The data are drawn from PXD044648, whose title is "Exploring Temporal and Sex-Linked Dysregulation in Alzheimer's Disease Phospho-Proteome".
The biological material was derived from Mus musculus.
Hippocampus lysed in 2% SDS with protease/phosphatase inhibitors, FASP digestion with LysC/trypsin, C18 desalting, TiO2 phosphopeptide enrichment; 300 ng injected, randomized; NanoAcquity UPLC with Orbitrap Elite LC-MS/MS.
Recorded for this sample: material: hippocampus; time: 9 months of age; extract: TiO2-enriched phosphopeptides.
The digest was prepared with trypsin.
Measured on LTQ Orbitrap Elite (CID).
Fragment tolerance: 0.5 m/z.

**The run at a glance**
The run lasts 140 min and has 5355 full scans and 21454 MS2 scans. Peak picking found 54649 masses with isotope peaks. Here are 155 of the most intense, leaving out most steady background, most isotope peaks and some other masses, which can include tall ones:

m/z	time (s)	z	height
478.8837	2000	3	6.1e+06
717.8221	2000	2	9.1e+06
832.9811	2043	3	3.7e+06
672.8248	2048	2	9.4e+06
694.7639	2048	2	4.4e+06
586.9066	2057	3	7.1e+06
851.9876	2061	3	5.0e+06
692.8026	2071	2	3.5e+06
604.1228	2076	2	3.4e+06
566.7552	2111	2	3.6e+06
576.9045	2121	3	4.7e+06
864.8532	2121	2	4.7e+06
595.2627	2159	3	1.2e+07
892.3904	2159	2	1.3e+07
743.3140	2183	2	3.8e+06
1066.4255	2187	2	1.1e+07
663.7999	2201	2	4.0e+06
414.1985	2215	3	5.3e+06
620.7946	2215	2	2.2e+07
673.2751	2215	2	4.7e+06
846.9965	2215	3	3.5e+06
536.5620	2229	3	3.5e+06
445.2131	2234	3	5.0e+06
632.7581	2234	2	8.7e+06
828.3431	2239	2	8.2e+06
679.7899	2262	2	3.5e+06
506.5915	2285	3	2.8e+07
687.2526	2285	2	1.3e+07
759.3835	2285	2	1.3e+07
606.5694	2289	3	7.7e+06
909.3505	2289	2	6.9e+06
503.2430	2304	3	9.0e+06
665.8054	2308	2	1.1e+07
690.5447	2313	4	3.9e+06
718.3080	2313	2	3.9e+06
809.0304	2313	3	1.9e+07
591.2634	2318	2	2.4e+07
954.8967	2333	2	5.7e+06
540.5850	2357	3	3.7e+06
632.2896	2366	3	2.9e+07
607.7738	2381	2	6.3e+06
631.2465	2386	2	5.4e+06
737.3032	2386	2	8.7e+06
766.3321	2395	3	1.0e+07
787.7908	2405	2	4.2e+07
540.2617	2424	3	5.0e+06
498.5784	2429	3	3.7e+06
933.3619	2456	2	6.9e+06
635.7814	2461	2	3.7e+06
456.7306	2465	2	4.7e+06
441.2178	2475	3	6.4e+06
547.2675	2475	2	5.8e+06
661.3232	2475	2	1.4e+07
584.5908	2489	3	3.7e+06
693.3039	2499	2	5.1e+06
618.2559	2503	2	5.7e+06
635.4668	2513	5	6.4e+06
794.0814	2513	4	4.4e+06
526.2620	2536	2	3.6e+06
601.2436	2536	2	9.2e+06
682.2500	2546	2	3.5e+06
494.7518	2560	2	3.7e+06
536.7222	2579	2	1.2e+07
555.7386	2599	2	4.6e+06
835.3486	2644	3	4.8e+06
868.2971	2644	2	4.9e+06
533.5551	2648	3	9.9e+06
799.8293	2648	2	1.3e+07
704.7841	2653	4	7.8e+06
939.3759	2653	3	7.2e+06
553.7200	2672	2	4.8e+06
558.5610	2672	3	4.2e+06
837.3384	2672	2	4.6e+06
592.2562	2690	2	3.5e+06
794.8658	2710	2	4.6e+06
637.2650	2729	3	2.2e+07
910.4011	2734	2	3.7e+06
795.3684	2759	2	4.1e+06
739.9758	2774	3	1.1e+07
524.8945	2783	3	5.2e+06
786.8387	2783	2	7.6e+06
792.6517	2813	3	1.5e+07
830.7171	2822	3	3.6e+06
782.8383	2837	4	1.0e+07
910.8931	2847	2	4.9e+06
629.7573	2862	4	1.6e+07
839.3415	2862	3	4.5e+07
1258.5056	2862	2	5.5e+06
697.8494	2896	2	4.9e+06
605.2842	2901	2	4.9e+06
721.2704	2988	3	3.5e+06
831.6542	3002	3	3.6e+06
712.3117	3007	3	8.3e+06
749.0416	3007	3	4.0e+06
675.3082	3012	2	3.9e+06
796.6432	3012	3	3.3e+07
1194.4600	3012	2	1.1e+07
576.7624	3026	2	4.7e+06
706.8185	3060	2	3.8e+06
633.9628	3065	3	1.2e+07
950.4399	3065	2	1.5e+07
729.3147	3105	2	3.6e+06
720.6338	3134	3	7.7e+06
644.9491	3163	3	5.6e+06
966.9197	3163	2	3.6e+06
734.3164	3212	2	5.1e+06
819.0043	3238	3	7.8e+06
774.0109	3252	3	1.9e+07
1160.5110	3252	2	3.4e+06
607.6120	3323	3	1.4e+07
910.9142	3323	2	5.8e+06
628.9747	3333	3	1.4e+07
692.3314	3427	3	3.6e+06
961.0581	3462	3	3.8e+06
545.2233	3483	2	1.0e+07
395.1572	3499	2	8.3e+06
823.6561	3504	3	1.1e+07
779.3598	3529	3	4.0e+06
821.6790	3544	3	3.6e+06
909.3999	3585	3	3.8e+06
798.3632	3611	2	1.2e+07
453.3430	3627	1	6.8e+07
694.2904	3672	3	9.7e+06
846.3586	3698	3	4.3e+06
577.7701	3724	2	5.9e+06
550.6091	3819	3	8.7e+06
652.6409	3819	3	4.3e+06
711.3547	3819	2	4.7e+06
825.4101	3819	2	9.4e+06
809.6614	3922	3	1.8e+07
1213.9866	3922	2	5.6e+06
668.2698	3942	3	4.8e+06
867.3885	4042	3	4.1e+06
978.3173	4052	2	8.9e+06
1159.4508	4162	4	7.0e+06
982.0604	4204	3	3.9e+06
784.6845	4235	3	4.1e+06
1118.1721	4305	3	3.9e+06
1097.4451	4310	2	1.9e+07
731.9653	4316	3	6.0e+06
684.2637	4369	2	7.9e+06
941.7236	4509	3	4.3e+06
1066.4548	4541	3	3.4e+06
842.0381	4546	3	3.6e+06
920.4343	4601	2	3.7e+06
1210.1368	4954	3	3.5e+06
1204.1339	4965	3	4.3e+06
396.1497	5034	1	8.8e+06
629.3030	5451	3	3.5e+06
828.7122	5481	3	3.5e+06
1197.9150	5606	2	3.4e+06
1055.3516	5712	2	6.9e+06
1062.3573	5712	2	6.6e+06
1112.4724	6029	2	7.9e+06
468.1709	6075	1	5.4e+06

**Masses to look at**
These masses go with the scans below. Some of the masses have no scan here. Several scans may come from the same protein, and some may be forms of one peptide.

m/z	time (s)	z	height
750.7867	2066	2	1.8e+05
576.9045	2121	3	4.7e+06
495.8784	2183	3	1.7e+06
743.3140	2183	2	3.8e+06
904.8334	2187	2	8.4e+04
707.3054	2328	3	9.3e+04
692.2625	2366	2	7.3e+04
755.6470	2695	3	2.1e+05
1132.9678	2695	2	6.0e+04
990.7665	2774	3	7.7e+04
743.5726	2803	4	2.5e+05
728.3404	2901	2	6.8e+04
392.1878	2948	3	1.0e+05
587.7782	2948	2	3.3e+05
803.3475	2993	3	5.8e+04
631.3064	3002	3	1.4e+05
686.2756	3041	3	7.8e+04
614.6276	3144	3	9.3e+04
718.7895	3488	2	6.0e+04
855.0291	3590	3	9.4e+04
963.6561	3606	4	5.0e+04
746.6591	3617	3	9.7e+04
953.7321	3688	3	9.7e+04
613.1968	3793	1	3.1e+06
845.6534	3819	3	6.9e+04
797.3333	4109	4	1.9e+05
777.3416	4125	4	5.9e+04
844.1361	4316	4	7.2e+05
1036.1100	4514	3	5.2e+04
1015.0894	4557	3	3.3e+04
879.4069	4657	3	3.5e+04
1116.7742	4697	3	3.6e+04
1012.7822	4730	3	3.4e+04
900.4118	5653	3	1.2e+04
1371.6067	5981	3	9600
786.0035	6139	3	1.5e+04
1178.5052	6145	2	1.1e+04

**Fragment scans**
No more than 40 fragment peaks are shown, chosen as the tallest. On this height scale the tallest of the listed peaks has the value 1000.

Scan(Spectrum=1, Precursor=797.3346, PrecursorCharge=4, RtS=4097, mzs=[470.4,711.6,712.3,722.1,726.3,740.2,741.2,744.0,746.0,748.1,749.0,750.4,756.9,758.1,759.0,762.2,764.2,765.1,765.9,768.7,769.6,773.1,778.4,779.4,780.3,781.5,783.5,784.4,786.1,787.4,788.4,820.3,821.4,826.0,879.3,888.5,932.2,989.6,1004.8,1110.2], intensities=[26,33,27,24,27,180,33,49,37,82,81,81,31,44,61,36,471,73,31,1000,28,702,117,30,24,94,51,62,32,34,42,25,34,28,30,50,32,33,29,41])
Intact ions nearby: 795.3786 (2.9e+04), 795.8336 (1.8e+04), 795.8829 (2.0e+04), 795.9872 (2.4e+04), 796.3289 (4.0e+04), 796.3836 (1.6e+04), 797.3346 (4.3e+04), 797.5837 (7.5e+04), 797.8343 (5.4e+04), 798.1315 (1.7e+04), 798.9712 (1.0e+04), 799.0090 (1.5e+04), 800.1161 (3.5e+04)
Best candidate: KYSDVEVPASVTGHSFASDGDS(+79.97)GTC(+57.02)S(+79.97)PLR
P(correct): 0.35
Other possibilities: KYSDVEVPASVTGHSFAS(+79.97)DGDSGTC(+57.02)S(+79.97)PLR [0.15]; KYSDVEVPAS(+79.97)VTGHSFASDGDSGTC(+57.02)S(+79.97)PLR [0.15]; KYSDVEVPASVTGHS(+79.97)FASDGDSGTC(+57.02)S(+79.97)PLR [0.05]
Positional isomers that this scan does not fully resolve.
Protein: Alpha-adducin (Add1, Q9QYC0), if the peptide is right
Ion assignments (best match): 470.4: y(8)-98^2+, 712.3: y(5), 773.1: precursor-98^4+, 821.4: b(7), 888.5: b(17)^2+, 932.2: b(18)^2+, 1110.2: b(22)-98^2+

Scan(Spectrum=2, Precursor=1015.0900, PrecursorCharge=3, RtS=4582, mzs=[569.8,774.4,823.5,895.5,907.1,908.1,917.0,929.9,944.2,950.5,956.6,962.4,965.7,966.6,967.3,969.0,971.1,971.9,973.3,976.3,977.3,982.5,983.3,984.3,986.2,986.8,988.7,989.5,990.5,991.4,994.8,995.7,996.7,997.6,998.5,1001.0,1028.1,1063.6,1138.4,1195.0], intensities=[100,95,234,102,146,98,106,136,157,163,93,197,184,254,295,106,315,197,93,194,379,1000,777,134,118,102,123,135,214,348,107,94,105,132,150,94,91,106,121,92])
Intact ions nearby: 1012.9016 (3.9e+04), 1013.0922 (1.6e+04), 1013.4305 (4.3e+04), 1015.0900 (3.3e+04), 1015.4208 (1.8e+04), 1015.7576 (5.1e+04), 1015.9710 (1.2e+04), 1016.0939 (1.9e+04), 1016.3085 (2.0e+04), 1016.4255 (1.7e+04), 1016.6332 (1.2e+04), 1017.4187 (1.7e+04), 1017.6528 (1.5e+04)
Best candidate: TPQSLEMMAIES(+79.97)PPPSEPAAAEC(+57.02)QS(+79.97)PK
P(correct): 0.80
Other possibilities: T(+79.97)PQSLEMMAIESPPPSEPAAAEC(+57.02)QS(+79.97)PK [0.05]
Positional isomers that this scan does not fully resolve.
Protein: Caskin-1 (Caskin1, Q6P9K8)
Ion assignments (best match): 569.8: y(10)^2+, 823.5: y(15)^2+, 907.1: y(16)^2+, 971.1: y(17)^2+, 982.5: precursor-98^3+, 988.7: b(19)-98^2+, 989.5: b(9), 1028.1: y(18)^2+, 1063.6: y(19)^2+, 1138.4: y(10)

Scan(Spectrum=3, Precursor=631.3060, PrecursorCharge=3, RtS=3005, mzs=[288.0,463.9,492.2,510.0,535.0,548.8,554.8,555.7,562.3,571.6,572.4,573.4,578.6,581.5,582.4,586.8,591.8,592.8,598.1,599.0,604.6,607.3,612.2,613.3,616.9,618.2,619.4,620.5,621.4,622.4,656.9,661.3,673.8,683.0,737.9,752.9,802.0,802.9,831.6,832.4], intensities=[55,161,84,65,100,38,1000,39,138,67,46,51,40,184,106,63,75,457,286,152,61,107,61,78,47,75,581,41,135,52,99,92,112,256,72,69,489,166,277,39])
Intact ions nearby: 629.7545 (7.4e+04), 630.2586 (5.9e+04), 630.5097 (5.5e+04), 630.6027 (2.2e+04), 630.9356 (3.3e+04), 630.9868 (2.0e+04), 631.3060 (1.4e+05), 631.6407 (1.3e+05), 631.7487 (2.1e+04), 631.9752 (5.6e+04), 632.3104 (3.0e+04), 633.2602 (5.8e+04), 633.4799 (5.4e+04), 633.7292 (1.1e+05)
Best candidate: ETPSIEKT(+79.97)PPAVATDQK
P(correct): 0.75
Other possibilities: ETPS(+79.97)IEKTPPAVATDQK [0.10]
Positional isomers that this scan does not fully resolve.
Protein: Protein piccolo (Pclo, Q9QYX7)
Ion assignments (best match): 463.9: y(9)^2+, 562.3: y(5), 607.3: b(11)-18^2+, 616.9: b(12)-98^2+, 618.2: y(11)^2+, 656.9: b(12)-18^2+, 661.3: y(6), 673.8: y(12)-18^2+, 683.0: y(12)^2+, 831.6: y(15)^2+

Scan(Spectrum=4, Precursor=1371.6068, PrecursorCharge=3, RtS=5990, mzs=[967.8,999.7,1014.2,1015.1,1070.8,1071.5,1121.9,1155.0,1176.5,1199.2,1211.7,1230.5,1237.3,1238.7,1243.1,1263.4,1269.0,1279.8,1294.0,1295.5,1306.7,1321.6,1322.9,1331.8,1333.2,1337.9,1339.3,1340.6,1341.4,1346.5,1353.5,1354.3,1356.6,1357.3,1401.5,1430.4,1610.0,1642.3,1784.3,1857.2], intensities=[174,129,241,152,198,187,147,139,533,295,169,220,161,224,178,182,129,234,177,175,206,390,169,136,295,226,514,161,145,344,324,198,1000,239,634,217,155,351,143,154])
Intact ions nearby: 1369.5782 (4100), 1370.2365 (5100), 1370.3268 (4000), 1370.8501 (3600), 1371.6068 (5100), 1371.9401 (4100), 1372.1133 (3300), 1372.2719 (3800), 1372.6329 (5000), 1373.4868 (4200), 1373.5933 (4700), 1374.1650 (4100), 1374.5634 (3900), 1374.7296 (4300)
Best candidate: DLATVNTNPFDEPDVTELNPFGDPDSEEPITETTS(+79.97)PK picked at isotope +1
P(correct): 0.35
Other possibilities: DLATVNTNPFDEPDVTELNPFGDPDS(+79.97)EEPITETTSPK picked at isotope +1 [0.05]
Positional isomers that this scan does not fully resolve.
Protein: EH domain-binding protein 1 (Ehbp1, Q69ZW3), if the peptide is right
Ion assignments (best match): 1014.2: y(18)^2+, 1070.8: y(19)^2+, 1401.5: b(26)^2+, 1642.3: y(29)^2+

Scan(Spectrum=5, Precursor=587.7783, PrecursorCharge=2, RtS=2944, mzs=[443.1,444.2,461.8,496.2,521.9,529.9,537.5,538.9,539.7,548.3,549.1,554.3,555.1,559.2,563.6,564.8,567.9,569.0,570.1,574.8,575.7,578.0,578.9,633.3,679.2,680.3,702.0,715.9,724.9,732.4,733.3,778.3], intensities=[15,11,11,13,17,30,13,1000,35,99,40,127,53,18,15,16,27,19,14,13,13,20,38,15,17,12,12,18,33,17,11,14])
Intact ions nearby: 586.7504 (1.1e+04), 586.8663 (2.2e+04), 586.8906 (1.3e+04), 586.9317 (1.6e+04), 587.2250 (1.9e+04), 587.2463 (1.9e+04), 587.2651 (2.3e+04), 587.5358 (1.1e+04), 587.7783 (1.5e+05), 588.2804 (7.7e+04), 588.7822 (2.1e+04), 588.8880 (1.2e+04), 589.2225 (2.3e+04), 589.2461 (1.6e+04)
Best candidate: GPELVHVS(+79.97)EK
P(correct): 0.99
Other possibilities: nothing close
Protein: Disks large homolog 2 (Dlg2, Q91XM9) (or a close relative)
Ion assignments: 538.9: precursor-98^2+, 578.9: precursor-18^2+

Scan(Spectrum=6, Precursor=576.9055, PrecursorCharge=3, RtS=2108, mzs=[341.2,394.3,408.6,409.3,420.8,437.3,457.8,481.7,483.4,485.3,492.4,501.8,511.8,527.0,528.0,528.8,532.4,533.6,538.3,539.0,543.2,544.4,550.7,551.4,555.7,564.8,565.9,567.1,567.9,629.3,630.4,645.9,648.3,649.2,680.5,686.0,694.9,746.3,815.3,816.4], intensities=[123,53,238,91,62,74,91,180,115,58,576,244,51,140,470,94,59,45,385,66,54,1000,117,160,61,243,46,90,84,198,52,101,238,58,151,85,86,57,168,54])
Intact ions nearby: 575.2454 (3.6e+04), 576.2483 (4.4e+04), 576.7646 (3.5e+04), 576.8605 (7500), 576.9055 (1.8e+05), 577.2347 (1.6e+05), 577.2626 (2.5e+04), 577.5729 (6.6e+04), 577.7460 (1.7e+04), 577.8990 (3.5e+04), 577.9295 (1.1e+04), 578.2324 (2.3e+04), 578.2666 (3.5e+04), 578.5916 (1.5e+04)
Best candidate: SRS(+79.97)PGT(+79.97)PAGEGSGSPPK
P(correct): 0.45
Other possibilities: S(+79.97)RS(+79.97)PGTPAGEGSGSPPK [0.35]; S(+79.97)RSPGT(+79.97)PAGEGSGSPPK [0.10]
Positional isomers that this scan does not fully resolve.
Protein: Alpha-adducin (Add1, Q9QYC0)
Ion assignments (best match): 341.2: y(3), 408.6: y(9)^2+ or b(8)-98^2+, 437.3: b(9)-98^2+, 457.8: b(8)^2+, 485.3: y(5), 492.4: y(11)^2+, 501.8: b(10)-98^2+, 544.4: precursor-98^3+, 550.7: b(10)^2+, 629.3: y(7), 630.4: y(7) iso1, 645.9: b(14)-98^2+, 648.3: b(6)-98, 649.2: b(6)-98 iso1, 746.3: b(6), 815.3: y(9)

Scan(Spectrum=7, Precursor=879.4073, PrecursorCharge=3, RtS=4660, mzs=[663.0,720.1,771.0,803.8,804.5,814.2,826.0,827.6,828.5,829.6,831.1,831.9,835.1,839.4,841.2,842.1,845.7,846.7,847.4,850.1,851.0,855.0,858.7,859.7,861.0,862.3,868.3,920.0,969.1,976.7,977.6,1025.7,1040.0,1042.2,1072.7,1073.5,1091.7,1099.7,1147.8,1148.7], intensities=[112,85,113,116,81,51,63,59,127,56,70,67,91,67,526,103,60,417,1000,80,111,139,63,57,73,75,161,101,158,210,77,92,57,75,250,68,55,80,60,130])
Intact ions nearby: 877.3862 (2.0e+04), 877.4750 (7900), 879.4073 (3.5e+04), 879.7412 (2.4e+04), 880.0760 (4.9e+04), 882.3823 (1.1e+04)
Best candidate: LDLNMLS(+79.97)DSENPQHLELHEPPK
P(correct): 0.50
Other possibilities: LDLNMLSDS(+79.97)ENPQHLELHEPPK [0.40]
Positional isomers that this scan does not fully resolve.
Protein: Protein piccolo (Pclo, Q9QYX7)
Ion assignments (best match): 663.0: y(11)^2+, 720.1: y(12)^2+, 845.7: b(15)-98^2+, 846.7: precursor-98^3+, 920.0: y(16)-98^2+, 969.1: y(16)^2+, 976.7: y(17)-98^2+, 1025.7: y(17)^2+, 1042.2: y(18)-98^2+

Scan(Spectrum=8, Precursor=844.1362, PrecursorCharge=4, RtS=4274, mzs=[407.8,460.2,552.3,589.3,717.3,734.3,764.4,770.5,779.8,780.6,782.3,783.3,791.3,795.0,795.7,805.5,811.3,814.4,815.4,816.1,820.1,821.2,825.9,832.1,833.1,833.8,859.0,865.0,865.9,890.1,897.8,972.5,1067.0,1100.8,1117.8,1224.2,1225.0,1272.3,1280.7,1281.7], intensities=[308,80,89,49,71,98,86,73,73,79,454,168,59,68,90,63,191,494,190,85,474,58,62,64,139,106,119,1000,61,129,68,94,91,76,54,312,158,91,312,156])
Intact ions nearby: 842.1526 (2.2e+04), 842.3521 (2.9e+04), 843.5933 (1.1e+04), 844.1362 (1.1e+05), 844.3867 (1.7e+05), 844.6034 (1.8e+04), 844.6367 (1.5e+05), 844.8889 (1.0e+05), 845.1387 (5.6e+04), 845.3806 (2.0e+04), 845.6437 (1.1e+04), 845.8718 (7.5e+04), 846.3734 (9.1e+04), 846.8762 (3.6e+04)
Best candidate: SPPDQSAVPNT(+79.97)PPST(+79.97)PVKLEEDLPQEPTSR
P(correct): 0.45
Other possibilities: SPPDQSAVPNT(+79.97)PPS(+79.97)TPVKLEEDLPQEPTSR [0.20]; S(+79.97)PPDQSAVPNTPPST(+79.97)PVKLEEDLPQEPTSR [0.05]; S(+79.97)PPDQSAVPNT(+79.97)PPSTPVKLEEDLPQEPTSR [0.05]
Positional isomers that this scan does not fully resolve.
Protein: Alpha-adducin (Add1, Q9QYC0), if the peptide is right
Ion assignments (best match): 407.8: y(7)^2+, 460.2: y(4), 589.3: y(5), 717.3: y(6), 734.3: y(19)^3+, 764.4: b(8)-18, 782.3: b(8), 783.3: b(8) iso1, 814.4: y(7), 815.4: y(7) iso1, 820.1: precursor-98^4+, 865.0: y(22)^3+, 897.8: y(23)^3+, 1100.8: y(19)^2+, 1117.8: b(21)-98^2+, 1224.2: b(22)^2+, 1280.7: b(23)^2+

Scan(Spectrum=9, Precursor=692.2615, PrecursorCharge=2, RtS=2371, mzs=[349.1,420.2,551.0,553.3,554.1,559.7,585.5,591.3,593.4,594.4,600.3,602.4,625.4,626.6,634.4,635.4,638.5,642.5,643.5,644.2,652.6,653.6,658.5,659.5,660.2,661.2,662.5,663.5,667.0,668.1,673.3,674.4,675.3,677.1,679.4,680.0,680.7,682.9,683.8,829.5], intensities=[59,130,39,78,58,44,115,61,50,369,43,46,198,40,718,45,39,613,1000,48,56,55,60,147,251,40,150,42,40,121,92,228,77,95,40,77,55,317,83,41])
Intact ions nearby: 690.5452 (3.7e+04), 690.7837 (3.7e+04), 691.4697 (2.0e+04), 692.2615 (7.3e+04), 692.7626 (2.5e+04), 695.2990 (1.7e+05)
Best candidate: S(+79.97)PSSSTGS(+79.97)IASSR
P(correct): 0.30
Other possibilities: S(+79.97)PSSS(+79.97)TGSIASSR [0.10]; SPS(+79.97)SSTGS(+79.97)IASSR [0.05]; S(+79.97)PSS(+79.97)STGSIASSR [0.05]
Positional isomers that this scan does not fully resolve.
Protein: Disintegrin and metalloproteinase domain-containing protein 22 (Adam22, Q9R1V6), if the peptide is right
Ion assignments (best match): 349.1: y(3), 420.2: y(4), 602.4: y(6)-98, 643.5: precursor-98^2+, 659.5: y(7)-98, 682.9: precursor-18^2+

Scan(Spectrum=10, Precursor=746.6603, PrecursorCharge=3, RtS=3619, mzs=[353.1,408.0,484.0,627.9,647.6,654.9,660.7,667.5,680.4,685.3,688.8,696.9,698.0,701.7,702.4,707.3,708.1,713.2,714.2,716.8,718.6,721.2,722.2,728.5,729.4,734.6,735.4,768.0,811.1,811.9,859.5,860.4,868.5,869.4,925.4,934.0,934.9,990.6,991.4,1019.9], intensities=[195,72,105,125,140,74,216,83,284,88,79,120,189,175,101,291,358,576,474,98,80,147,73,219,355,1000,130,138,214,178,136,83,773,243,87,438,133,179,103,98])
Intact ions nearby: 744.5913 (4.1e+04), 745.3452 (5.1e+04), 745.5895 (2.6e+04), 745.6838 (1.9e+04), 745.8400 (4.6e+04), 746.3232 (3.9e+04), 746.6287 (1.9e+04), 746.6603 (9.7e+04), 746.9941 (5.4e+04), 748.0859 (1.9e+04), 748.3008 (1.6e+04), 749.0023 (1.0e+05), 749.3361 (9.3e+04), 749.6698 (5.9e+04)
Best candidate: EQLMNSS(+79.97)LGSGTASLRS(+79.97)NPK picked at isotope +1
P(correct): 0.30
Other possibilities: EQLMNSS(+79.97)LGSGTAS(+79.97)LRSNPK picked at isotope +1 [0.25]; EQLMNSS(+79.97)LGS(+79.97)GTASLRSNPK picked at isotope +1 [0.10]; EQLMNSS(+79.97)LGSGT(+79.97)ASLRSNPK picked at isotope +1 [0.05]
Positional isomers that this scan does not fully resolve.
Protein: Disks large homolog 4 (Dlg4, Q62108), if the peptide is right
Ion assignments (best match): 627.9: y(12)^2+, 685.3: b(6)-18, 768.0: y(14)^2+, 859.5: y(16)-18^2+, 868.5: y(16)^2+, 934.0: y(17)^2+, 990.6: y(18)^2+

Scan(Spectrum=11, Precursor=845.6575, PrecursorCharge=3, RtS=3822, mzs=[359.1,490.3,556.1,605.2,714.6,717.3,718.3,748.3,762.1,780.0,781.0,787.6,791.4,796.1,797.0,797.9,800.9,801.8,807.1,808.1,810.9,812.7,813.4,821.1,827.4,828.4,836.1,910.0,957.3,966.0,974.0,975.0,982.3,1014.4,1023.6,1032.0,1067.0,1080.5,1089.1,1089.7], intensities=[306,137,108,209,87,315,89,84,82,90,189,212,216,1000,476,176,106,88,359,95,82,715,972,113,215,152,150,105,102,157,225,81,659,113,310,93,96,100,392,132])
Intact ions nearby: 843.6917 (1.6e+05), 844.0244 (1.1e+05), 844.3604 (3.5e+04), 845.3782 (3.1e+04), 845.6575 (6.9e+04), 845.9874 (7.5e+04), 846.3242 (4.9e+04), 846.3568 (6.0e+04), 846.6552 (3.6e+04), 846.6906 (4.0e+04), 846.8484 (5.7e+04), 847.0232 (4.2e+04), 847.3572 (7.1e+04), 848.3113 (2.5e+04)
Best candidate: SVDTSVQT(+79.97)DDEDQDEWDMPSR
P(correct): 0.65
Other possibilities: S(+79.97)VDTSVQTDDEDQDEWDMPSR [0.10]; SVDTS(+79.97)VQTDDEDQDEWDMPSR [0.10]
Positional isomers that this scan does not fully resolve.
Protein: Protein piccolo (Pclo, Q9QYX7)
Ion assignments (best match): 359.1: y(3), 490.3: y(4) or b(5), 605.2: y(5), 717.3: b(7), 718.3: b(7) iso1, 762.1: y(12)^2+, 791.4: y(6), 813.4: precursor-98^3+, 910.0: y(14)^2+, 966.0: b(16)^2+, 974.0: y(15)^2+, 1014.4: b(17)-18^2+ or y(16)-18^2+, 1023.6: y(16)^2+ or b(17)^2+, 1067.0: y(17)^2+, 1089.1: b(18)^2+

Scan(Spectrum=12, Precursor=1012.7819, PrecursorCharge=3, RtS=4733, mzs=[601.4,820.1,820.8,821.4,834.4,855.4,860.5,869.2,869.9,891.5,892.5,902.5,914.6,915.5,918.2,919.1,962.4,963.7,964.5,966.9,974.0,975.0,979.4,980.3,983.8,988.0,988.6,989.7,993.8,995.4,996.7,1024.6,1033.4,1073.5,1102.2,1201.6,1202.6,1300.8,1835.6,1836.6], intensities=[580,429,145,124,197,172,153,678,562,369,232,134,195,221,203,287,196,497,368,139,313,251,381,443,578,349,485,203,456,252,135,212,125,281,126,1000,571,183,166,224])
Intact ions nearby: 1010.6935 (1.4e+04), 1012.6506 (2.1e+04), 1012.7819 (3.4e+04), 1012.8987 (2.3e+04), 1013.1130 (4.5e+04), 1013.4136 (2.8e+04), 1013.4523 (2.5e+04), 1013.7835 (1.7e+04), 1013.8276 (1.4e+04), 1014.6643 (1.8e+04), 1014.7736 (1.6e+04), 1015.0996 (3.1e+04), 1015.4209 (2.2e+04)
Best candidate: YAAS(+79.97)DS(+79.97)EPERDELLVPAAAGPYATVQR
P(correct): 0.85
Other possibilities: nothing close
Protein: Caskin-1 (Caskin1, Q6P9K8)
Ion assignments: 601.4: y(12)^2+, 820.1: b(14)-98^2+, 834.4: y(7), 855.4: y(23)^3+, 869.2: b(14)^2+, 891.5: y(8), 892.5: y(8) iso1, 918.2: b(16)-98^2+ or b(15)^2+, 962.4: y(9), 963.7: y(18)^2+, 966.9: b(16)^2+, 980.3: precursor-98^3+, 1024.6: b(19)-98^2+, 1033.4: y(10), 1073.5: b(19)^2+, 1102.2: b(20)^2+, 1201.6: y(12), 1202.6: y(12) iso1, 1300.8: y(13), 1835.6: b(15), 1836.6: b(15) iso1

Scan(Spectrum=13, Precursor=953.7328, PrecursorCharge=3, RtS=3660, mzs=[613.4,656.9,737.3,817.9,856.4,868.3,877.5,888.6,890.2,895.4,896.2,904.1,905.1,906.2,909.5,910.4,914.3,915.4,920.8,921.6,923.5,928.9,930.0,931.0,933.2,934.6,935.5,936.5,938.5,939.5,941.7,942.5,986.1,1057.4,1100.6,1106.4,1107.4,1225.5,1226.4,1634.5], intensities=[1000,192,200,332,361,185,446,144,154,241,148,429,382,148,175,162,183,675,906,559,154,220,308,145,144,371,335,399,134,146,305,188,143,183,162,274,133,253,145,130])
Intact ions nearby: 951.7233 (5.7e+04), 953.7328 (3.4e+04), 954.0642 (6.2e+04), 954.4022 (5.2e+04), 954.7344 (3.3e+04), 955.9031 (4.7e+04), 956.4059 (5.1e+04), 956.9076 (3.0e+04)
Best candidate: GGSLGC(+57.02)QTETDPDTQSPPYMGATS(+79.97)PPK
P(correct): 0.80
Other possibilities: GGSLGC(+57.02)QTETDPDTQSPPYMGAT(+79.97)SPPK [0.10]
Positional isomers that this scan does not fully resolve.
Protein: Protein piccolo (Pclo, Q9QYX7)
Ion assignments (best match): 613.4: y(11)^2+, 656.9: y(12)^2+, 737.3: y(7), 817.9: b(16)^2+, 868.3: y(8), 877.5: y(16)^2+, 890.2: b(9), 920.8: precursor-98^3+, 934.6: y(17)^2+, 936.5: y(18)-98^2+, 1100.6: y(20)^2+, 1106.4: b(11), 1107.4: b(11) iso1, 1225.5: y(11), 1226.4: y(11) iso1, 1634.5: b(16)

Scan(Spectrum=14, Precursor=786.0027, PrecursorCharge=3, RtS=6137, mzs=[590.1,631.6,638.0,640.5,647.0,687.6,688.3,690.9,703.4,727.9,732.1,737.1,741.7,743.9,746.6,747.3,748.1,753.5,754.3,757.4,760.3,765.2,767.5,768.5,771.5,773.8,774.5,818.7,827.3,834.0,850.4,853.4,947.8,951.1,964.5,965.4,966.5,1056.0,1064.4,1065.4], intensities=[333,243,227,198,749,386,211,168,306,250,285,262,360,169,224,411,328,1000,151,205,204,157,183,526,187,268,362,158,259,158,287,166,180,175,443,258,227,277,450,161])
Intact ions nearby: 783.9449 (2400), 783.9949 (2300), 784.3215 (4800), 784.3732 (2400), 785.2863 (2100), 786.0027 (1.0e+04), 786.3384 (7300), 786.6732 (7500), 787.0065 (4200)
Best candidate: SASS(+79.97)S(+79.97)EELINTLNFLDEAQK
P(correct): 0.15
Other possibilities: SAS(+79.97)S(+79.97)SEELINTLNFLDEAQK [0.15]; SAS(+79.97)SS(+79.97)EELINTLNFLDEAQK [0.15]; S(+79.97)ASS(+79.97)SEELINTLNFLDEAQK [0.15]
Positional isomers that this scan does not fully resolve.
Protein: EH domain-binding protein 1 (Ehbp1, Q69ZW3), if the peptide is right
Ion assignments (best match): 640.5: b(11)^2+, 647.0: y(11)^2+, 703.4: y(6), 753.5: precursor-98^3+, 827.3: b(14)^2+, 850.4: y(7), 964.5: y(8), 965.4: y(8) iso1, 1056.0: y(17)^2+, 1064.4: b(9), 1065.4: b(9) iso1

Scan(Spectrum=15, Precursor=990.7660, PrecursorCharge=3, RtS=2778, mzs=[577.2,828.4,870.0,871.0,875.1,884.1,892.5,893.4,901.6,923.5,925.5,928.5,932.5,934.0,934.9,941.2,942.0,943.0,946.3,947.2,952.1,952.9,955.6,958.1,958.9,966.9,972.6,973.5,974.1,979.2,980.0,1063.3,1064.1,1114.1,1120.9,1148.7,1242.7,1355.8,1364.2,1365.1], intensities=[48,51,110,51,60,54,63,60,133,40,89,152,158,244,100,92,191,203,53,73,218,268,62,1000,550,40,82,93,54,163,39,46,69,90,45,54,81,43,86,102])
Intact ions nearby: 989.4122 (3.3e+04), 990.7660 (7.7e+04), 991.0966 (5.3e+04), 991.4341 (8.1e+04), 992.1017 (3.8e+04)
Best candidate: AVSNDNEDTNGDGVHEITSRDS(+79.97)PVHPK
P(correct): 0.75
Other possibilities: AVSNDNEDTNGDGVHEITS(+79.97)RDSPVHPK [0.10]
Positional isomers that this scan does not fully resolve.
Protein: Jouberin (Ahi1, Q8K3E5)
Ion assignments (best match): 577.2: y(5), 870.0: y(15)^2+, 928.5: b(9)-18 or y(25)-18^3+, 946.3: b(9), 958.1: precursor-98^3+, 1114.1: b(21)^2+, 1120.9: y(20)^2+, 1148.7: b(22)-98^2+, 1242.7: y(22)^2+, 1364.2: b(25)^2+

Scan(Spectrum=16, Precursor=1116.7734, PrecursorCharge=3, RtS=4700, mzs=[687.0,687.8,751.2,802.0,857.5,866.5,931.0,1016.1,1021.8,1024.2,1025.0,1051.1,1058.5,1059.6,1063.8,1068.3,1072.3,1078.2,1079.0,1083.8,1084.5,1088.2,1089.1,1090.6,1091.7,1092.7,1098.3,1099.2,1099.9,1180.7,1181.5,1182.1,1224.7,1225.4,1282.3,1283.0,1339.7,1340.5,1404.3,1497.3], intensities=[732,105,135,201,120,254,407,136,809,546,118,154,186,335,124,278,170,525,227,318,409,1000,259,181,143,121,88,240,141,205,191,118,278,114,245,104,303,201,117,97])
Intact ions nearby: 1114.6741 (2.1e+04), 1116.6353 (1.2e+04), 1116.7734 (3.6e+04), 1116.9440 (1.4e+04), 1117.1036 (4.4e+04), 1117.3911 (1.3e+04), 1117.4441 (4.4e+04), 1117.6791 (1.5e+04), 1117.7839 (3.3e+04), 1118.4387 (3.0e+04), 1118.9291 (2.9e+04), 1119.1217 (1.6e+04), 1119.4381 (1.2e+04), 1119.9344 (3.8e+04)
Best candidate: TS(+79.97)SWEDDSWGAWEETEPREPEEEGNTSK
P(correct): 0.40
Other possibilities: TSS(+79.97)WEDDSWGAWEETEPREPEEEGNTSK [0.35]; T(+79.97)SSWEDDSWGAWEETEPREPEEEGNTSK [0.20]
Positional isomers that this scan does not fully resolve.
Protein: Rab3 GTPase-activating protein non-catalytic subunit (Rab3gap2, Q8BMG7)
Ion assignments (best match): 687.0: y(12)^2+, 751.2: y(13)^2+, 802.0: y(14)^2+, 857.5: y(15)-18^2+, 866.5: y(15)^2+, 931.0: y(16)^2+, 1024.2: y(17)^2+, 1059.6: y(18)^2+, 1084.5: precursor-98^3+, 1088.2: y(19)^2+, 1181.5: y(20)^2+, 1224.7: y(21)^2+, 1282.3: y(22)^2+, 1339.7: y(23)^2+, 1404.3: y(24)^2+, 1497.3: y(25)^2+

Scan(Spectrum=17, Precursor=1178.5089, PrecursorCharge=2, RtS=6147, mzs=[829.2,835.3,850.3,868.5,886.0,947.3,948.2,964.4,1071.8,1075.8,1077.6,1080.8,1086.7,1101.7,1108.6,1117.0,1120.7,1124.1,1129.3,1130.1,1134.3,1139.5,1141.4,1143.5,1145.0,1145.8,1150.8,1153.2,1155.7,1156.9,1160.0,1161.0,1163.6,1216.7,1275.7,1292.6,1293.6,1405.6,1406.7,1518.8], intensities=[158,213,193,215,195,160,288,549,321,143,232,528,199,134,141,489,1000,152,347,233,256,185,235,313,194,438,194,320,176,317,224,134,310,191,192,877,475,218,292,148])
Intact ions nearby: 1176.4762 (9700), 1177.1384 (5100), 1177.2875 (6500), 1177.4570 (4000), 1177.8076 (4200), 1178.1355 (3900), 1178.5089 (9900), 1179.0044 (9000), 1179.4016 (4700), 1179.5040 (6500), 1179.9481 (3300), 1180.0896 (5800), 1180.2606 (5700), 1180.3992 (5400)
Best candidate: S(+79.97)ASSS(+79.97)EELINTLNFLDEAQK
P(correct): 0.25
Other possibilities: S(+79.97)ASS(+79.97)SEELINTLNFLDEAQK [0.20]; S(+79.97)AS(+79.97)SSEELINTLNFLDEAQK [0.20]; SAS(+79.97)SS(+79.97)EELINTLNFLDEAQK [0.10]
Positional isomers that this scan does not fully resolve.
Protein: EH domain-binding protein 1 (Ehbp1, Q69ZW3), if the peptide is right
Ion assignments (best match): 850.3: y(7), 964.4: y(8), 1077.6: y(9), 1129.3: precursor-98^2+, 1292.6: y(11), 1293.6: y(11) iso1, 1405.6: y(12), 1518.8: y(13)

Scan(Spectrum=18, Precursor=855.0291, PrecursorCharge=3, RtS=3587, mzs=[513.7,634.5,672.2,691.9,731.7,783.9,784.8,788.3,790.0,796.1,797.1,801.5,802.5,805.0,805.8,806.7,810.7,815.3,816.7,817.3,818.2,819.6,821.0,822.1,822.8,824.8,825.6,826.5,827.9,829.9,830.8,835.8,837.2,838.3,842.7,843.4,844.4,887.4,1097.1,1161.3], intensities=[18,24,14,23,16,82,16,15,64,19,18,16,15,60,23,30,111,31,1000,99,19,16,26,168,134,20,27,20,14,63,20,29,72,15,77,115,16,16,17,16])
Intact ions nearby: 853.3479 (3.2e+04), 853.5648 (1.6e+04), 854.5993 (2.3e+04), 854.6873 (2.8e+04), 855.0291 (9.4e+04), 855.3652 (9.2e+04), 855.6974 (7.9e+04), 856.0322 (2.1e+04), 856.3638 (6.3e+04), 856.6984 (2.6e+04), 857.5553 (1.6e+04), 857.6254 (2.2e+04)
Best candidate: QLEYQQFEDDKLS(+79.97)QRSSSS(+79.97)K
P(correct): 0.10
Other possibilities: QLEYQQFEDDKLS(+79.97)QRSSS(+79.97)SK [0.10]; QLEYQQFEDDKLS(+79.97)QRSS(+79.97)SSK [0.10]; QLEYQQFEDDKLS(+79.97)QRS(+79.97)SSSK [0.10]
Positional isomers that this scan does not fully resolve.
Protein: Band 4.1-like protein 3 (Epb41l3, Q9WV92), if the peptide is right
Ion assignments (best match): 691.9: y(11)^2+, 805.0: y(13)-18^2+, 822.8: precursor-98^3+

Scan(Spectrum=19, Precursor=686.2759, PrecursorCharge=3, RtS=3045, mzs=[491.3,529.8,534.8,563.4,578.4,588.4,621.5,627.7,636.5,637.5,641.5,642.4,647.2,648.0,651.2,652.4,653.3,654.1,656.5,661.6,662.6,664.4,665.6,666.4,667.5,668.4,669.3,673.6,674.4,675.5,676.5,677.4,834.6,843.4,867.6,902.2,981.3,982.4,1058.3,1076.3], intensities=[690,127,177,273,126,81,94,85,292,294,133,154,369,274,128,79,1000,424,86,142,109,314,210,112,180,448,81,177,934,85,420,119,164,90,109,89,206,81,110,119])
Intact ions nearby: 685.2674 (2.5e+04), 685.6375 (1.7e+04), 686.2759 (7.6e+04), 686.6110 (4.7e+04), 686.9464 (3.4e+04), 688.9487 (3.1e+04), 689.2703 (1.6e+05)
Best candidate: KDS(+79.97)FSQESSPSS(+79.97)PSDLAK
P(correct): 0.25
Other possibilities: KDSFS(+79.97)QESSPSS(+79.97)PSDLAK [0.20]; KDS(+79.97)FSQESSPSSPS(+79.97)DLAK [0.15]; KDSFS(+79.97)QESSPSSPS(+79.97)DLAK [0.15]
Positional isomers that this scan does not fully resolve.
Protein: Protein piccolo (Pclo, Q9QYX7), if the peptide is right
Ion assignments (best match): 491.3: y(9)^2+, 534.8: y(10)^2+, 578.4: y(11)^2+ or b(10)-18^2+, 653.3: precursor-98^3+, 902.2: b(7), 981.3: y(9), 982.4: y(9) iso1, 1076.3: b(9)

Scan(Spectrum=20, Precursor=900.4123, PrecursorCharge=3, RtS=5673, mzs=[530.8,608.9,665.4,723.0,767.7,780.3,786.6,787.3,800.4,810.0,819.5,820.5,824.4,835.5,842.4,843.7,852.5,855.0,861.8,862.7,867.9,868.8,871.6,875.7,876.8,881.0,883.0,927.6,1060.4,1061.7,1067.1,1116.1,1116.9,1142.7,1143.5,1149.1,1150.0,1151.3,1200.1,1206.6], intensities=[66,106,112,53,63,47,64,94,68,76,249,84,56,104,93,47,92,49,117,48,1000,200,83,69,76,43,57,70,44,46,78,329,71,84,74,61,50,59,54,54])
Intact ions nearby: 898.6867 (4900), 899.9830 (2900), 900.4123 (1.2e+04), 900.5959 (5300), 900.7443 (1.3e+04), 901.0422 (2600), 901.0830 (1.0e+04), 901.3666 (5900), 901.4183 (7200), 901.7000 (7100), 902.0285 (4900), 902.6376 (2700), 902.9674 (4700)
Best candidate: GSVGPAPS(+79.97)LS(+79.97)ELDLRPPS(+79.97)PINLSR
P(correct): 0.60
Other possibilities: GSVGPAPS(+79.97)LS(+79.97)ELDLRPPSPINLS(+79.97)R [0.25]
Positional isomers that this scan does not fully resolve.
Protein: Proline-rich transmembrane protein 3 (Prrt3, Q6PE13)
Ion assignments (best match): 608.9: y(10)^2+, 665.4: y(11)^2+, 723.0: y(12)^2+, 819.5: y(21)^3+, 852.5: y(22)^3+, 867.9: precursor-98^3+, 927.6: y(15)^2+, 1060.4: y(9), 1067.1: y(18)-98^2+, 1116.1: y(18)^2+, 1142.7: y(19)-18^2+ or b(11), 1200.1: y(20)^2+

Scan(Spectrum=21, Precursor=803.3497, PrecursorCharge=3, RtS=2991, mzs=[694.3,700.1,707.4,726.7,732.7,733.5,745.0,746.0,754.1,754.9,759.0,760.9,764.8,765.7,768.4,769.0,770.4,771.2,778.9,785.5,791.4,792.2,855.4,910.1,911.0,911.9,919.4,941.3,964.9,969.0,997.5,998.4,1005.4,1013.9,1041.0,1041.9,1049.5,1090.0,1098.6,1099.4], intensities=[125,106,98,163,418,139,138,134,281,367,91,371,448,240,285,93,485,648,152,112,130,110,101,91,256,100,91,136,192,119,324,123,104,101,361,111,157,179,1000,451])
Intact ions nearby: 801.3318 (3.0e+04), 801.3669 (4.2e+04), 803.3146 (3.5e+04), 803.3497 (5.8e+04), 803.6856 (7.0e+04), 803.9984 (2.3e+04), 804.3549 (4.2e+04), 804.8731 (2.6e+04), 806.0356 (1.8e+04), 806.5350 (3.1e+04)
Best candidate: IVDSGVQT(+79.97)DDEETADRTYASR
P(correct): 0.70
Other possibilities: IVDSGVQTDDEETADRTYAS(+79.97)R [0.15]
Positional isomers that this scan does not fully resolve.
Protein: Protein piccolo (Pclo, Q9QYX7), if the peptide is right
Ion assignments (best match): 707.4: y(12)^2+, 732.7: y(19)^3+, 764.8: y(13)^2+, 855.4: y(14)^2+, 919.4: y(15)^2+, 969.0: y(16)^2+, 997.5: y(17)^2+, 1041.0: y(18)^2+, 1098.6: y(19)^2+

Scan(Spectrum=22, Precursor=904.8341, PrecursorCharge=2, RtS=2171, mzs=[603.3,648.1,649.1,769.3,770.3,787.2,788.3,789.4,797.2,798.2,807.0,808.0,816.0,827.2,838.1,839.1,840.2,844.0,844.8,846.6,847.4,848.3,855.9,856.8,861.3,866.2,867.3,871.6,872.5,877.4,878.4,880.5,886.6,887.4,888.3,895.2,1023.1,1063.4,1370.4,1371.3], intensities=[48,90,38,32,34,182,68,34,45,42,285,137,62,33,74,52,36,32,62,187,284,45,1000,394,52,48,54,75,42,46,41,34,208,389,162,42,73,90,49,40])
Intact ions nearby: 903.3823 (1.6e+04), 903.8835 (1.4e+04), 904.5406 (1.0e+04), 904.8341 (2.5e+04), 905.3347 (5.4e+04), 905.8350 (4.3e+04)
Best candidate: SRS(+79.97)PGT(+79.97)PAGEGSGS(+79.97)PPK
P(correct): 0.45
Other possibilities: S(+79.97)RS(+79.97)PGTPAGEGSGS(+79.97)PPK [0.15]; S(+79.97)RSPGT(+79.97)PAGEGSGS(+79.97)PPK [0.10]; SRS(+79.97)PGT(+79.97)PAGEGS(+79.97)GSPPK [0.10]
Positional isomers that this scan does not fully resolve.
Protein: Alpha-adducin (Add1, Q9QYC0), if the peptide is right
Ion assignments (best match): 648.1: b(6)-98, 649.1: b(6)-98 iso1, 797.2: y(9)-98, 855.9: precursor-98^2+, 861.3: y(16)^2+, 877.4: y(9)-18, 1063.4: y(11), 1370.4: b(14)-98, 1371.3: b(14)-98 iso1

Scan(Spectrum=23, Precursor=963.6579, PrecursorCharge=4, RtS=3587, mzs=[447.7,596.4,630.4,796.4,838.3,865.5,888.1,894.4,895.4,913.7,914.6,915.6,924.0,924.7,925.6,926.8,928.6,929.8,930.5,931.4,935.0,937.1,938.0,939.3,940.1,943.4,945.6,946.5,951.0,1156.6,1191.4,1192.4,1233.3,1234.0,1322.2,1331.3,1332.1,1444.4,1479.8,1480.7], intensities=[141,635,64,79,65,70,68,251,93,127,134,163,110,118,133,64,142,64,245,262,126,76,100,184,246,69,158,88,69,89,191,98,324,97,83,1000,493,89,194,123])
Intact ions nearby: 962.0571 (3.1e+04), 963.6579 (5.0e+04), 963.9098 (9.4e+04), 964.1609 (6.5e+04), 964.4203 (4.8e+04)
Best candidate: TDPAPMAPPPRGEEEEEEEEDEPVPEAPS(+79.97)PTQER
P(correct): 0.85
Other possibilities: nothing close
Protein: CAP-Gly domain-containing linker protein 3 (Clip3, B9EHT4)
Ion assignments: 447.7: y(7)^2+, 596.4: y(10)^2+, 630.4: y(5), 796.4: y(7)-98, 894.4: y(7), 895.4: y(7) iso1, 939.3: precursor-98^4+, 945.6: y(16)^2+, 1156.6: y(30)^3+, 1191.4: y(10), 1192.4: y(10) iso1, 1233.3: b(22)^2+, 1322.2: b(24)-18^2+, 1331.3: b(24)^2+, 1444.4: b(26)^2+, 1479.8: b(27)^2+

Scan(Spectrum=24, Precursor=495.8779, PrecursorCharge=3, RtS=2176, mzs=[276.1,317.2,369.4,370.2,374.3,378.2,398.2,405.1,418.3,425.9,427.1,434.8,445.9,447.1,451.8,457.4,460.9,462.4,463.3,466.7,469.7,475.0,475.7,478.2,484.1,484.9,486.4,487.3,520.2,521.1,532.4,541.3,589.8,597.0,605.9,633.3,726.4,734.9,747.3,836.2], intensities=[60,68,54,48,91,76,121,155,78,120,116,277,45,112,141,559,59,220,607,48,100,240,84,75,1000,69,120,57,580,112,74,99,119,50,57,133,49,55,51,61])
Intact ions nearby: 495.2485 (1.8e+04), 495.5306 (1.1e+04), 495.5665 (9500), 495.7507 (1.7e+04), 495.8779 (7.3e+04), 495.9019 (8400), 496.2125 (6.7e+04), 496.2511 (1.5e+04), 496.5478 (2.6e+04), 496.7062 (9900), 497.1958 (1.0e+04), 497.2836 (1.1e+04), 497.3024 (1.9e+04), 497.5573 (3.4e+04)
Best candidate: QKGS(+79.97)EENLDETR
P(correct): 0.90
Other possibilities: nothing close
Protein: Alpha-adducin (Add1, Q9QYC0)
Ion assignments: 276.1: y(2), 317.2: y(5)^2+, 374.3: y(6)^2+, 378.2: b(7)-98^2+, 405.1: y(3), 434.8: b(8)-98^2+, 463.3: precursor-98^3+, 484.1: b(8)^2+, 520.2: y(4), 521.1: y(4) iso1, 541.3: b(9)^2+, 605.9: b(10)^2+, 633.3: y(5), 747.3: y(6), 836.2: b(7)-17

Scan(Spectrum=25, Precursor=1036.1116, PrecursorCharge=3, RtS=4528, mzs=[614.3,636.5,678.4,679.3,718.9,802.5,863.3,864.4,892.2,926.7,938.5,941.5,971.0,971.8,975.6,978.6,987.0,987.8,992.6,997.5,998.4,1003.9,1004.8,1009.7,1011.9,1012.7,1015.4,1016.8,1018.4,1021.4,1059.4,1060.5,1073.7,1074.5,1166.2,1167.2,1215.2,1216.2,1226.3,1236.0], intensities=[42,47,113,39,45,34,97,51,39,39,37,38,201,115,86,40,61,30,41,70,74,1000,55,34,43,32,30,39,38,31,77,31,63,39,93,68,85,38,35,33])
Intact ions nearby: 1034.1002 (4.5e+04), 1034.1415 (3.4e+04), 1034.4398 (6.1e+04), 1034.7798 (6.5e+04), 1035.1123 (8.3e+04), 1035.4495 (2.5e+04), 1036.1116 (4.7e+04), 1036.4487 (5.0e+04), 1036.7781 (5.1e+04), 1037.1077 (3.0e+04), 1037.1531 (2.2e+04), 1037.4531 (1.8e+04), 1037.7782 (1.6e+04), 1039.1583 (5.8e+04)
Best candidate: GRIPIVAQNS(+79.97)EEES(+79.97)PLS(+79.97)PVGQPMGM(+15.99)AR
P(correct): 0.45
Other possibilities: GRIPIVAQNS(+79.97)EEES(+79.97)PLS(+79.97)PVGQPM(+15.99)GMAR [0.40]
Positional isomers that this scan does not fully resolve.
Protein: Protein piccolo (Pclo, Q9QYX7), if the peptide is right
Ion assignments (best match): 636.5: b(6), 678.4: y(6), 679.3: y(6) iso1, 718.9: y(13)^2+, 802.5: y(14)^2+, 863.3: y(8), 864.4: y(8) iso1, 892.2: b(16)-98^2+, 975.6: b(17)-98^2+, 1003.9: precursor-98^3+, 1059.4: y(10), 1060.5: y(10) iso1, 1073.7: b(19)-98^2+, 1166.2: b(21)-98^2+, 1215.2: b(21)^2+, 1236.0: y(21)^2+

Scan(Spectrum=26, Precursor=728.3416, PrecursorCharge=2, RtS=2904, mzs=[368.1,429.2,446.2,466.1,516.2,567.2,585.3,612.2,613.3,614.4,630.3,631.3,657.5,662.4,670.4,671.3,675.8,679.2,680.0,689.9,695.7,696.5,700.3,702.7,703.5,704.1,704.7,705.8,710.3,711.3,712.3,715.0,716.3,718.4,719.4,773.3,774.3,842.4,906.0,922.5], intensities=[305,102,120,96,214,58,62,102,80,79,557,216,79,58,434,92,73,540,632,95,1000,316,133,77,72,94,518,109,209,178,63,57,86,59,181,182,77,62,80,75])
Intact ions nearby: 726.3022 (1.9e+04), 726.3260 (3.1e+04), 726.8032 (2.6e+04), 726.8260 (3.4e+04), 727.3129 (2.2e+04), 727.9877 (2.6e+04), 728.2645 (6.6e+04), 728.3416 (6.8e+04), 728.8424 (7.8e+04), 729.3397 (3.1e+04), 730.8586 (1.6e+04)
Best candidate: VESTS(+79.97)VGSISPGGAK
P(correct): 0.60
Other possibilities: VES(+79.97)TSVGSISPGGAK [0.15]; VEST(+79.97)SVGSISPGGAK [0.15]
Positional isomers that this scan does not fully resolve.
Protein: Band 4.1-like protein 3 (Epb41l3, Q9WV92)
Ion assignments (best match): 429.2: y(5), 516.2: y(6), 585.3: b(6)-98, 612.2: y(7)-17, 679.2: precursor-98^2+, 716.3: y(8), 719.4: precursor-18^2+, 773.3: y(9), 774.3: y(9) iso1, 842.4: b(9)-98, 922.5: b(9)-18

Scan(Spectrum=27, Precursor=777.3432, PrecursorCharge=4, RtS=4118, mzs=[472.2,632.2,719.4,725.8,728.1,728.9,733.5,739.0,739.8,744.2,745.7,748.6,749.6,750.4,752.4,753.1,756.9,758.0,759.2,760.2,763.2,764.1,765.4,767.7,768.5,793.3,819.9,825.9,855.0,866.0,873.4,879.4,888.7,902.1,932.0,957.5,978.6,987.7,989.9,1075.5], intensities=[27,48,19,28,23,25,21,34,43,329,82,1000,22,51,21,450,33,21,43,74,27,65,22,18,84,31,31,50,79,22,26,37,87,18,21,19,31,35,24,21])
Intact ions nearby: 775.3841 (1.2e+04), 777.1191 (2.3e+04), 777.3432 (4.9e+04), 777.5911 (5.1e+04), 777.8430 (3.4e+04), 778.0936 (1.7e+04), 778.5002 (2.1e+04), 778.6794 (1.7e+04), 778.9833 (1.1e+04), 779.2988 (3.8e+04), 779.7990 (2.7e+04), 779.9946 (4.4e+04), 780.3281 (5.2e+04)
Best candidate: KYSDVEVPASVTGHSFASDGDS(+79.97)GTC(+57.02)SPLR
P(correct): 0.55
Other possibilities: KYSDVEVPASVTGHSFASDGDSGT(+79.97)C(+57.02)SPLR [0.05]; KYSDVEVPASVTGHSFASDGDSGTC(+57.02)S(+79.97)PLR [0.05]; KYSDVEVPASVTGHS(+79.97)FASDGDSGTC(+57.02)SPLR [0.05]
Positional isomers that this scan does not fully resolve.
Protein: Alpha-adducin (Add1, Q9QYC0), if the peptide is right
Ion assignments (best match): 472.2: y(4), 632.2: y(5), 733.5: y(6), 753.1: precursor-98^4+, 888.7: b(17)^2+, 932.0: b(18)^2+, 1075.5: b(21)^2+

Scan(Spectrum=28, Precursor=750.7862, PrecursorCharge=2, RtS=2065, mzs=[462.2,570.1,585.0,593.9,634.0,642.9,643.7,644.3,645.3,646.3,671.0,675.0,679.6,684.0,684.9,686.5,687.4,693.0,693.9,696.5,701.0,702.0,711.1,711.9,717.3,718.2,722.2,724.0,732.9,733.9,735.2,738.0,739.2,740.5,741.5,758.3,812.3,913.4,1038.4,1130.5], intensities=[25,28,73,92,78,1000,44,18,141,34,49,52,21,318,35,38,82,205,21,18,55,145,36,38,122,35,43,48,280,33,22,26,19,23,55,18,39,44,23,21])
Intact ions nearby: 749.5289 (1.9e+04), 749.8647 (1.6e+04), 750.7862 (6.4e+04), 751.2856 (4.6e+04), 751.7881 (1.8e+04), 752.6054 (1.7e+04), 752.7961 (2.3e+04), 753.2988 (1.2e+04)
Best candidate: ESPGGC(+57.02)TS(+79.97)PGSQEK
P(correct): 0.95
Other possibilities: nothing close
Protein: Microtubule-associated protein 9 (Map9, Q3TRR0)
Ion assignments: 570.1: b(6)-18, 593.9: y(12)-98^2+, 642.9: y(12)^2+, 645.3: y(6), 646.3: y(6) iso1, 686.5: y(13)^2+, 702.0: precursor-98^2+, 758.3: b(8)-98, 812.3: y(7), 913.4: y(8), 1130.5: y(10)

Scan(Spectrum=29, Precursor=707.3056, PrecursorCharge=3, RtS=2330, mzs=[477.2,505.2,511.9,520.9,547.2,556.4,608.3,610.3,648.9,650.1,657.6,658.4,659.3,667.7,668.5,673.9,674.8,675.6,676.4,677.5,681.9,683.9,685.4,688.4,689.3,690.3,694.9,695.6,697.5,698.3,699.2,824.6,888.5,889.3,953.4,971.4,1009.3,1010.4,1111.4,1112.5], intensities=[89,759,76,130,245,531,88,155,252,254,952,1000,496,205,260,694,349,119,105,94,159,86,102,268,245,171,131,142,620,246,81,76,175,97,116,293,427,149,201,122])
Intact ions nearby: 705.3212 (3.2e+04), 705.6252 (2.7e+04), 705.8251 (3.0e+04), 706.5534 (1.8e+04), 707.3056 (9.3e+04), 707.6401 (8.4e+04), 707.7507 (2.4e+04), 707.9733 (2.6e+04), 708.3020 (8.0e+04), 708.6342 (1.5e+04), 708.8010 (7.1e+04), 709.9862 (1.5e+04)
Best candidate: EERPGAAGGGASAPGS(+79.97)PDETAR
P(correct): 0.90
Other possibilities: nothing close
Protein: Protocadherin-8 (Pcdh8, Q7TSK3)
Ion assignments: 477.2: b(11)^2+, 505.2: y(9)^2+, 520.9: b(12)^2+, 547.2: b(13)-18^2+, 556.4: b(13)^2+, 667.7: b(16)-98^2+ or y(14)-18^2+, 688.4: y(6), 953.4: b(11), 1009.3: y(9), 1010.4: y(9) iso1, 1111.4: b(13), 1112.5: b(13) iso1

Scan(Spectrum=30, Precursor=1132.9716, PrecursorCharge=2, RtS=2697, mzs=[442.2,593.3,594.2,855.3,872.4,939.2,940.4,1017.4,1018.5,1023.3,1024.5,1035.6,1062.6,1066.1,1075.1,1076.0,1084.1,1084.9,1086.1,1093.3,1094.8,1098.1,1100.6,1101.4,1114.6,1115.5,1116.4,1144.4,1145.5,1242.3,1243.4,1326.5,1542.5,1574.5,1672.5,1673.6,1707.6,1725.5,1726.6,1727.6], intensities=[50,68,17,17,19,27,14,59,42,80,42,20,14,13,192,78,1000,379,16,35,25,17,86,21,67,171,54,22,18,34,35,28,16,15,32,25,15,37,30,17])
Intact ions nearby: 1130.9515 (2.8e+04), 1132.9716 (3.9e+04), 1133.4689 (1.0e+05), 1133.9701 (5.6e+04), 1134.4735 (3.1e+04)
Best candidate: RASYDSVEDSSESENS(+79.97)PVAR
P(correct): 0.85
Other possibilities: nothing close
Protein: Protein piccolo (Pclo, Q9QYX7)
Ion assignments: 442.2: y(4), 593.3: b(5), 594.2: b(5) iso1, 939.2: y(8), 940.4: y(8) iso1, 1023.3: b(9), 1024.5: b(9) iso1, 1084.1: precursor-98^2+, 1093.3: b(10)-17, 1144.4: y(11)-98, 1145.5: y(11)-98 iso1, 1242.3: y(11), 1326.5: b(12), 1542.5: b(14), 1574.5: y(15)-98, 1672.5: y(15), 1673.6: y(15) iso1, 1725.5: b(16)-98, 1726.6: b(16)-98 iso1

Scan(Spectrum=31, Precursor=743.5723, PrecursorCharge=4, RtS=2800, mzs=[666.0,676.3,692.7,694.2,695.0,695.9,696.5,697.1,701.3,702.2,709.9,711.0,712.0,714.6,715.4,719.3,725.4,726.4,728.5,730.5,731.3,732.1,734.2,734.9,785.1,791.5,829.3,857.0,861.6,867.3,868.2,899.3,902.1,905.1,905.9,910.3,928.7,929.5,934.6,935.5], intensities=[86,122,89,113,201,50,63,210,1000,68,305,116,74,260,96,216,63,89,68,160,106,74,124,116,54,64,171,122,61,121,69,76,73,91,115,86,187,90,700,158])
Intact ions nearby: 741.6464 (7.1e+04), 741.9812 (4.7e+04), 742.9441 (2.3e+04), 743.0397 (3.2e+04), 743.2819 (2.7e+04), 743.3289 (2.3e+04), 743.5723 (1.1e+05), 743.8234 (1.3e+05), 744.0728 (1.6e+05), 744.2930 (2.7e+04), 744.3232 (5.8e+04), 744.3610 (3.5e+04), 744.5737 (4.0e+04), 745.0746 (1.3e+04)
Best candidate: no reliable match

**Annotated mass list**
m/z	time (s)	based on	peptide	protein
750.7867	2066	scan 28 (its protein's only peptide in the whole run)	ESPGGC(+57.02)TS(+79.97)PGSQEK	Map9 (rests on one peptide)
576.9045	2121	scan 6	SRS(+79.97)PGT(+79.97)PAGEGSGSPPK (site uncertain)	Add1
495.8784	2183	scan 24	QKGS(+79.97)EENLDETR	Add1
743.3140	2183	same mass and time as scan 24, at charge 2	QKGS(+79.97)EENLDETR	Add1
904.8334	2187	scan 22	SRS(+79.97)PGT(+79.97)PAGEGSGS(+79.97)PPK (only a guess)	Add1, if the peptide is right
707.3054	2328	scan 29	EERPGAAGGGASAPGS(+79.97)PDETAR	Pcdh8
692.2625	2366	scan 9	S(+79.97)PSSSTGS(+79.97)IASSR (only a guess)	Adam22, if the peptide is right
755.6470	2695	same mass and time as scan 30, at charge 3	RASYDSVEDSSESENS(+79.97)PVAR	Pclo
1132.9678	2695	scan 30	RASYDSVEDSSESENS(+79.97)PVAR	Pclo
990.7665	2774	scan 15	AVSNDNEDTNGDGVHEITSRDS(+79.97)PVHPK (site uncertain)	Ahi1
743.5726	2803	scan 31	unassigned	-
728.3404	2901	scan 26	VESTS(+79.97)VGSISPGGAK (site uncertain)	Epb41l3
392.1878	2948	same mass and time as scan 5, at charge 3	GPELVHVS(+79.97)EK	Dlg2 (or a close relative)
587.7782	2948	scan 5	GPELVHVS(+79.97)EK	Dlg2 (or a close relative)
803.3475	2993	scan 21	IVDSGVQT(+79.97)DDEETADRTYASR (uncertain)	Pclo, if the peptide is right
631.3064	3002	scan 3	ETPSIEKT(+79.97)PPAVATDQK (site uncertain)	Pclo
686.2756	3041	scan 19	KDS(+79.97)FSQESSPSS(+79.97)PSDLAK (only a guess)	Pclo, if the peptide is right
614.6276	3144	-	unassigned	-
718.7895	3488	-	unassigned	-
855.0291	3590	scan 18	QLEYQQFEDDKLS(+79.97)QRSSSS(+79.97)K (only a guess)	Epb41l3, if the peptide is right
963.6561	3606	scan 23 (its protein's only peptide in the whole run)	TDPAPMAPPPRGEEEEEEEEDEPVPEAPS(+79.97)PTQER	Clip3 (rests on one peptide)
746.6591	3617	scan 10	EQLMNSS(+79.97)LGSGTASLRS(+79.97)NPK picked at isotope +1 (only a guess)	Dlg4, if the peptide is right
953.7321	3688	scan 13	GGSLGC(+57.02)QTETDPDTQSPPYMGATS(+79.97)PPK (site uncertain)	Pclo
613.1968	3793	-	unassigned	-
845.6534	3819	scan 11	SVDTSVQT(+79.97)DDEDQDEWDMPSR (site uncertain)	Pclo
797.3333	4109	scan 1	KYSDVEVPASVTGHSFASDGDS(+79.97)GTC(+57.02)S(+79.97)PLR (only a guess)	Add1, if the peptide is right
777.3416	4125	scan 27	KYSDVEVPASVTGHSFASDGDS(+79.97)GTC(+57.02)SPLR (uncertain)	Add1, if the peptide is right
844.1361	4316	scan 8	SPPDQSAVPNT(+79.97)PPST(+79.97)PVKLEEDLPQEPTSR (only a guess)	Add1, if the peptide is right
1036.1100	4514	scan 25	GRIPIVAQNS(+79.97)EEES(+79.97)PLS(+79.97)PVGQPMGM(+15.99)AR (only a guess)	Pclo, if the peptide is right
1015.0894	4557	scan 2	TPQSLEMMAIES(+79.97)PPPSEPAAAEC(+57.02)QS(+79.97)PK (site uncertain)	Caskin1
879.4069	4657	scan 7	LDLNMLS(+79.97)DSENPQHLELHEPPK (site uncertain)	Pclo
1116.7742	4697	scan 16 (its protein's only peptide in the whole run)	TS(+79.97)SWEDDSWGAWEETEPREPEEEGNTSK (site uncertain)	Rab3gap2 (rests on one peptide)
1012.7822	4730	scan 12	YAAS(+79.97)DS(+79.97)EPERDELLVPAAAGPYATVQR	Caskin1
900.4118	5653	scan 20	GSVGPAPS(+79.97)LS(+79.97)ELDLRPPS(+79.97)PINLSR (site uncertain)	Prrt3
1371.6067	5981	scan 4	DLATVNTNPFDEPDVTELNPFGDPDSEEPITETTS(+79.97)PK picked at isotope +1 (only a guess)	Ehbp1, if the peptide is right
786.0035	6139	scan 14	SASS(+79.97)S(+79.97)EELINTLNFLDEAQK (only a guess)	Ehbp1, if the peptide is right
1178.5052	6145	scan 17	S(+79.97)ASSS(+79.97)EELINTLNFLDEAQK (only a guess)	Ehbp1, if the peptide is right

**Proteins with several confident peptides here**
- Scans 2 and 12: 2 peptides of Caskin-1 (Caskin1, Q6P9K8). These scans cover residues 626-652 and 888-914 of its 1431 residues.
- Scans 3, 7, 11, 13 and 30: 5 peptides of Protein piccolo (Pclo, Q9QYX7). These scans cover residues 1113-1129, 1442-1461, 3396-3416, 3491-3517 and 4516-4537 of its 5068 residues. Scans 19, 21 and 25 may belong here too.
- Scans 6 and 24: 2 peptides of Alpha-adducin (Add1, Q9QYC0). These scans cover residues 353-369 and 583-594 of its 735 residues. Scans 1, 8, 22 and 27 may belong here too.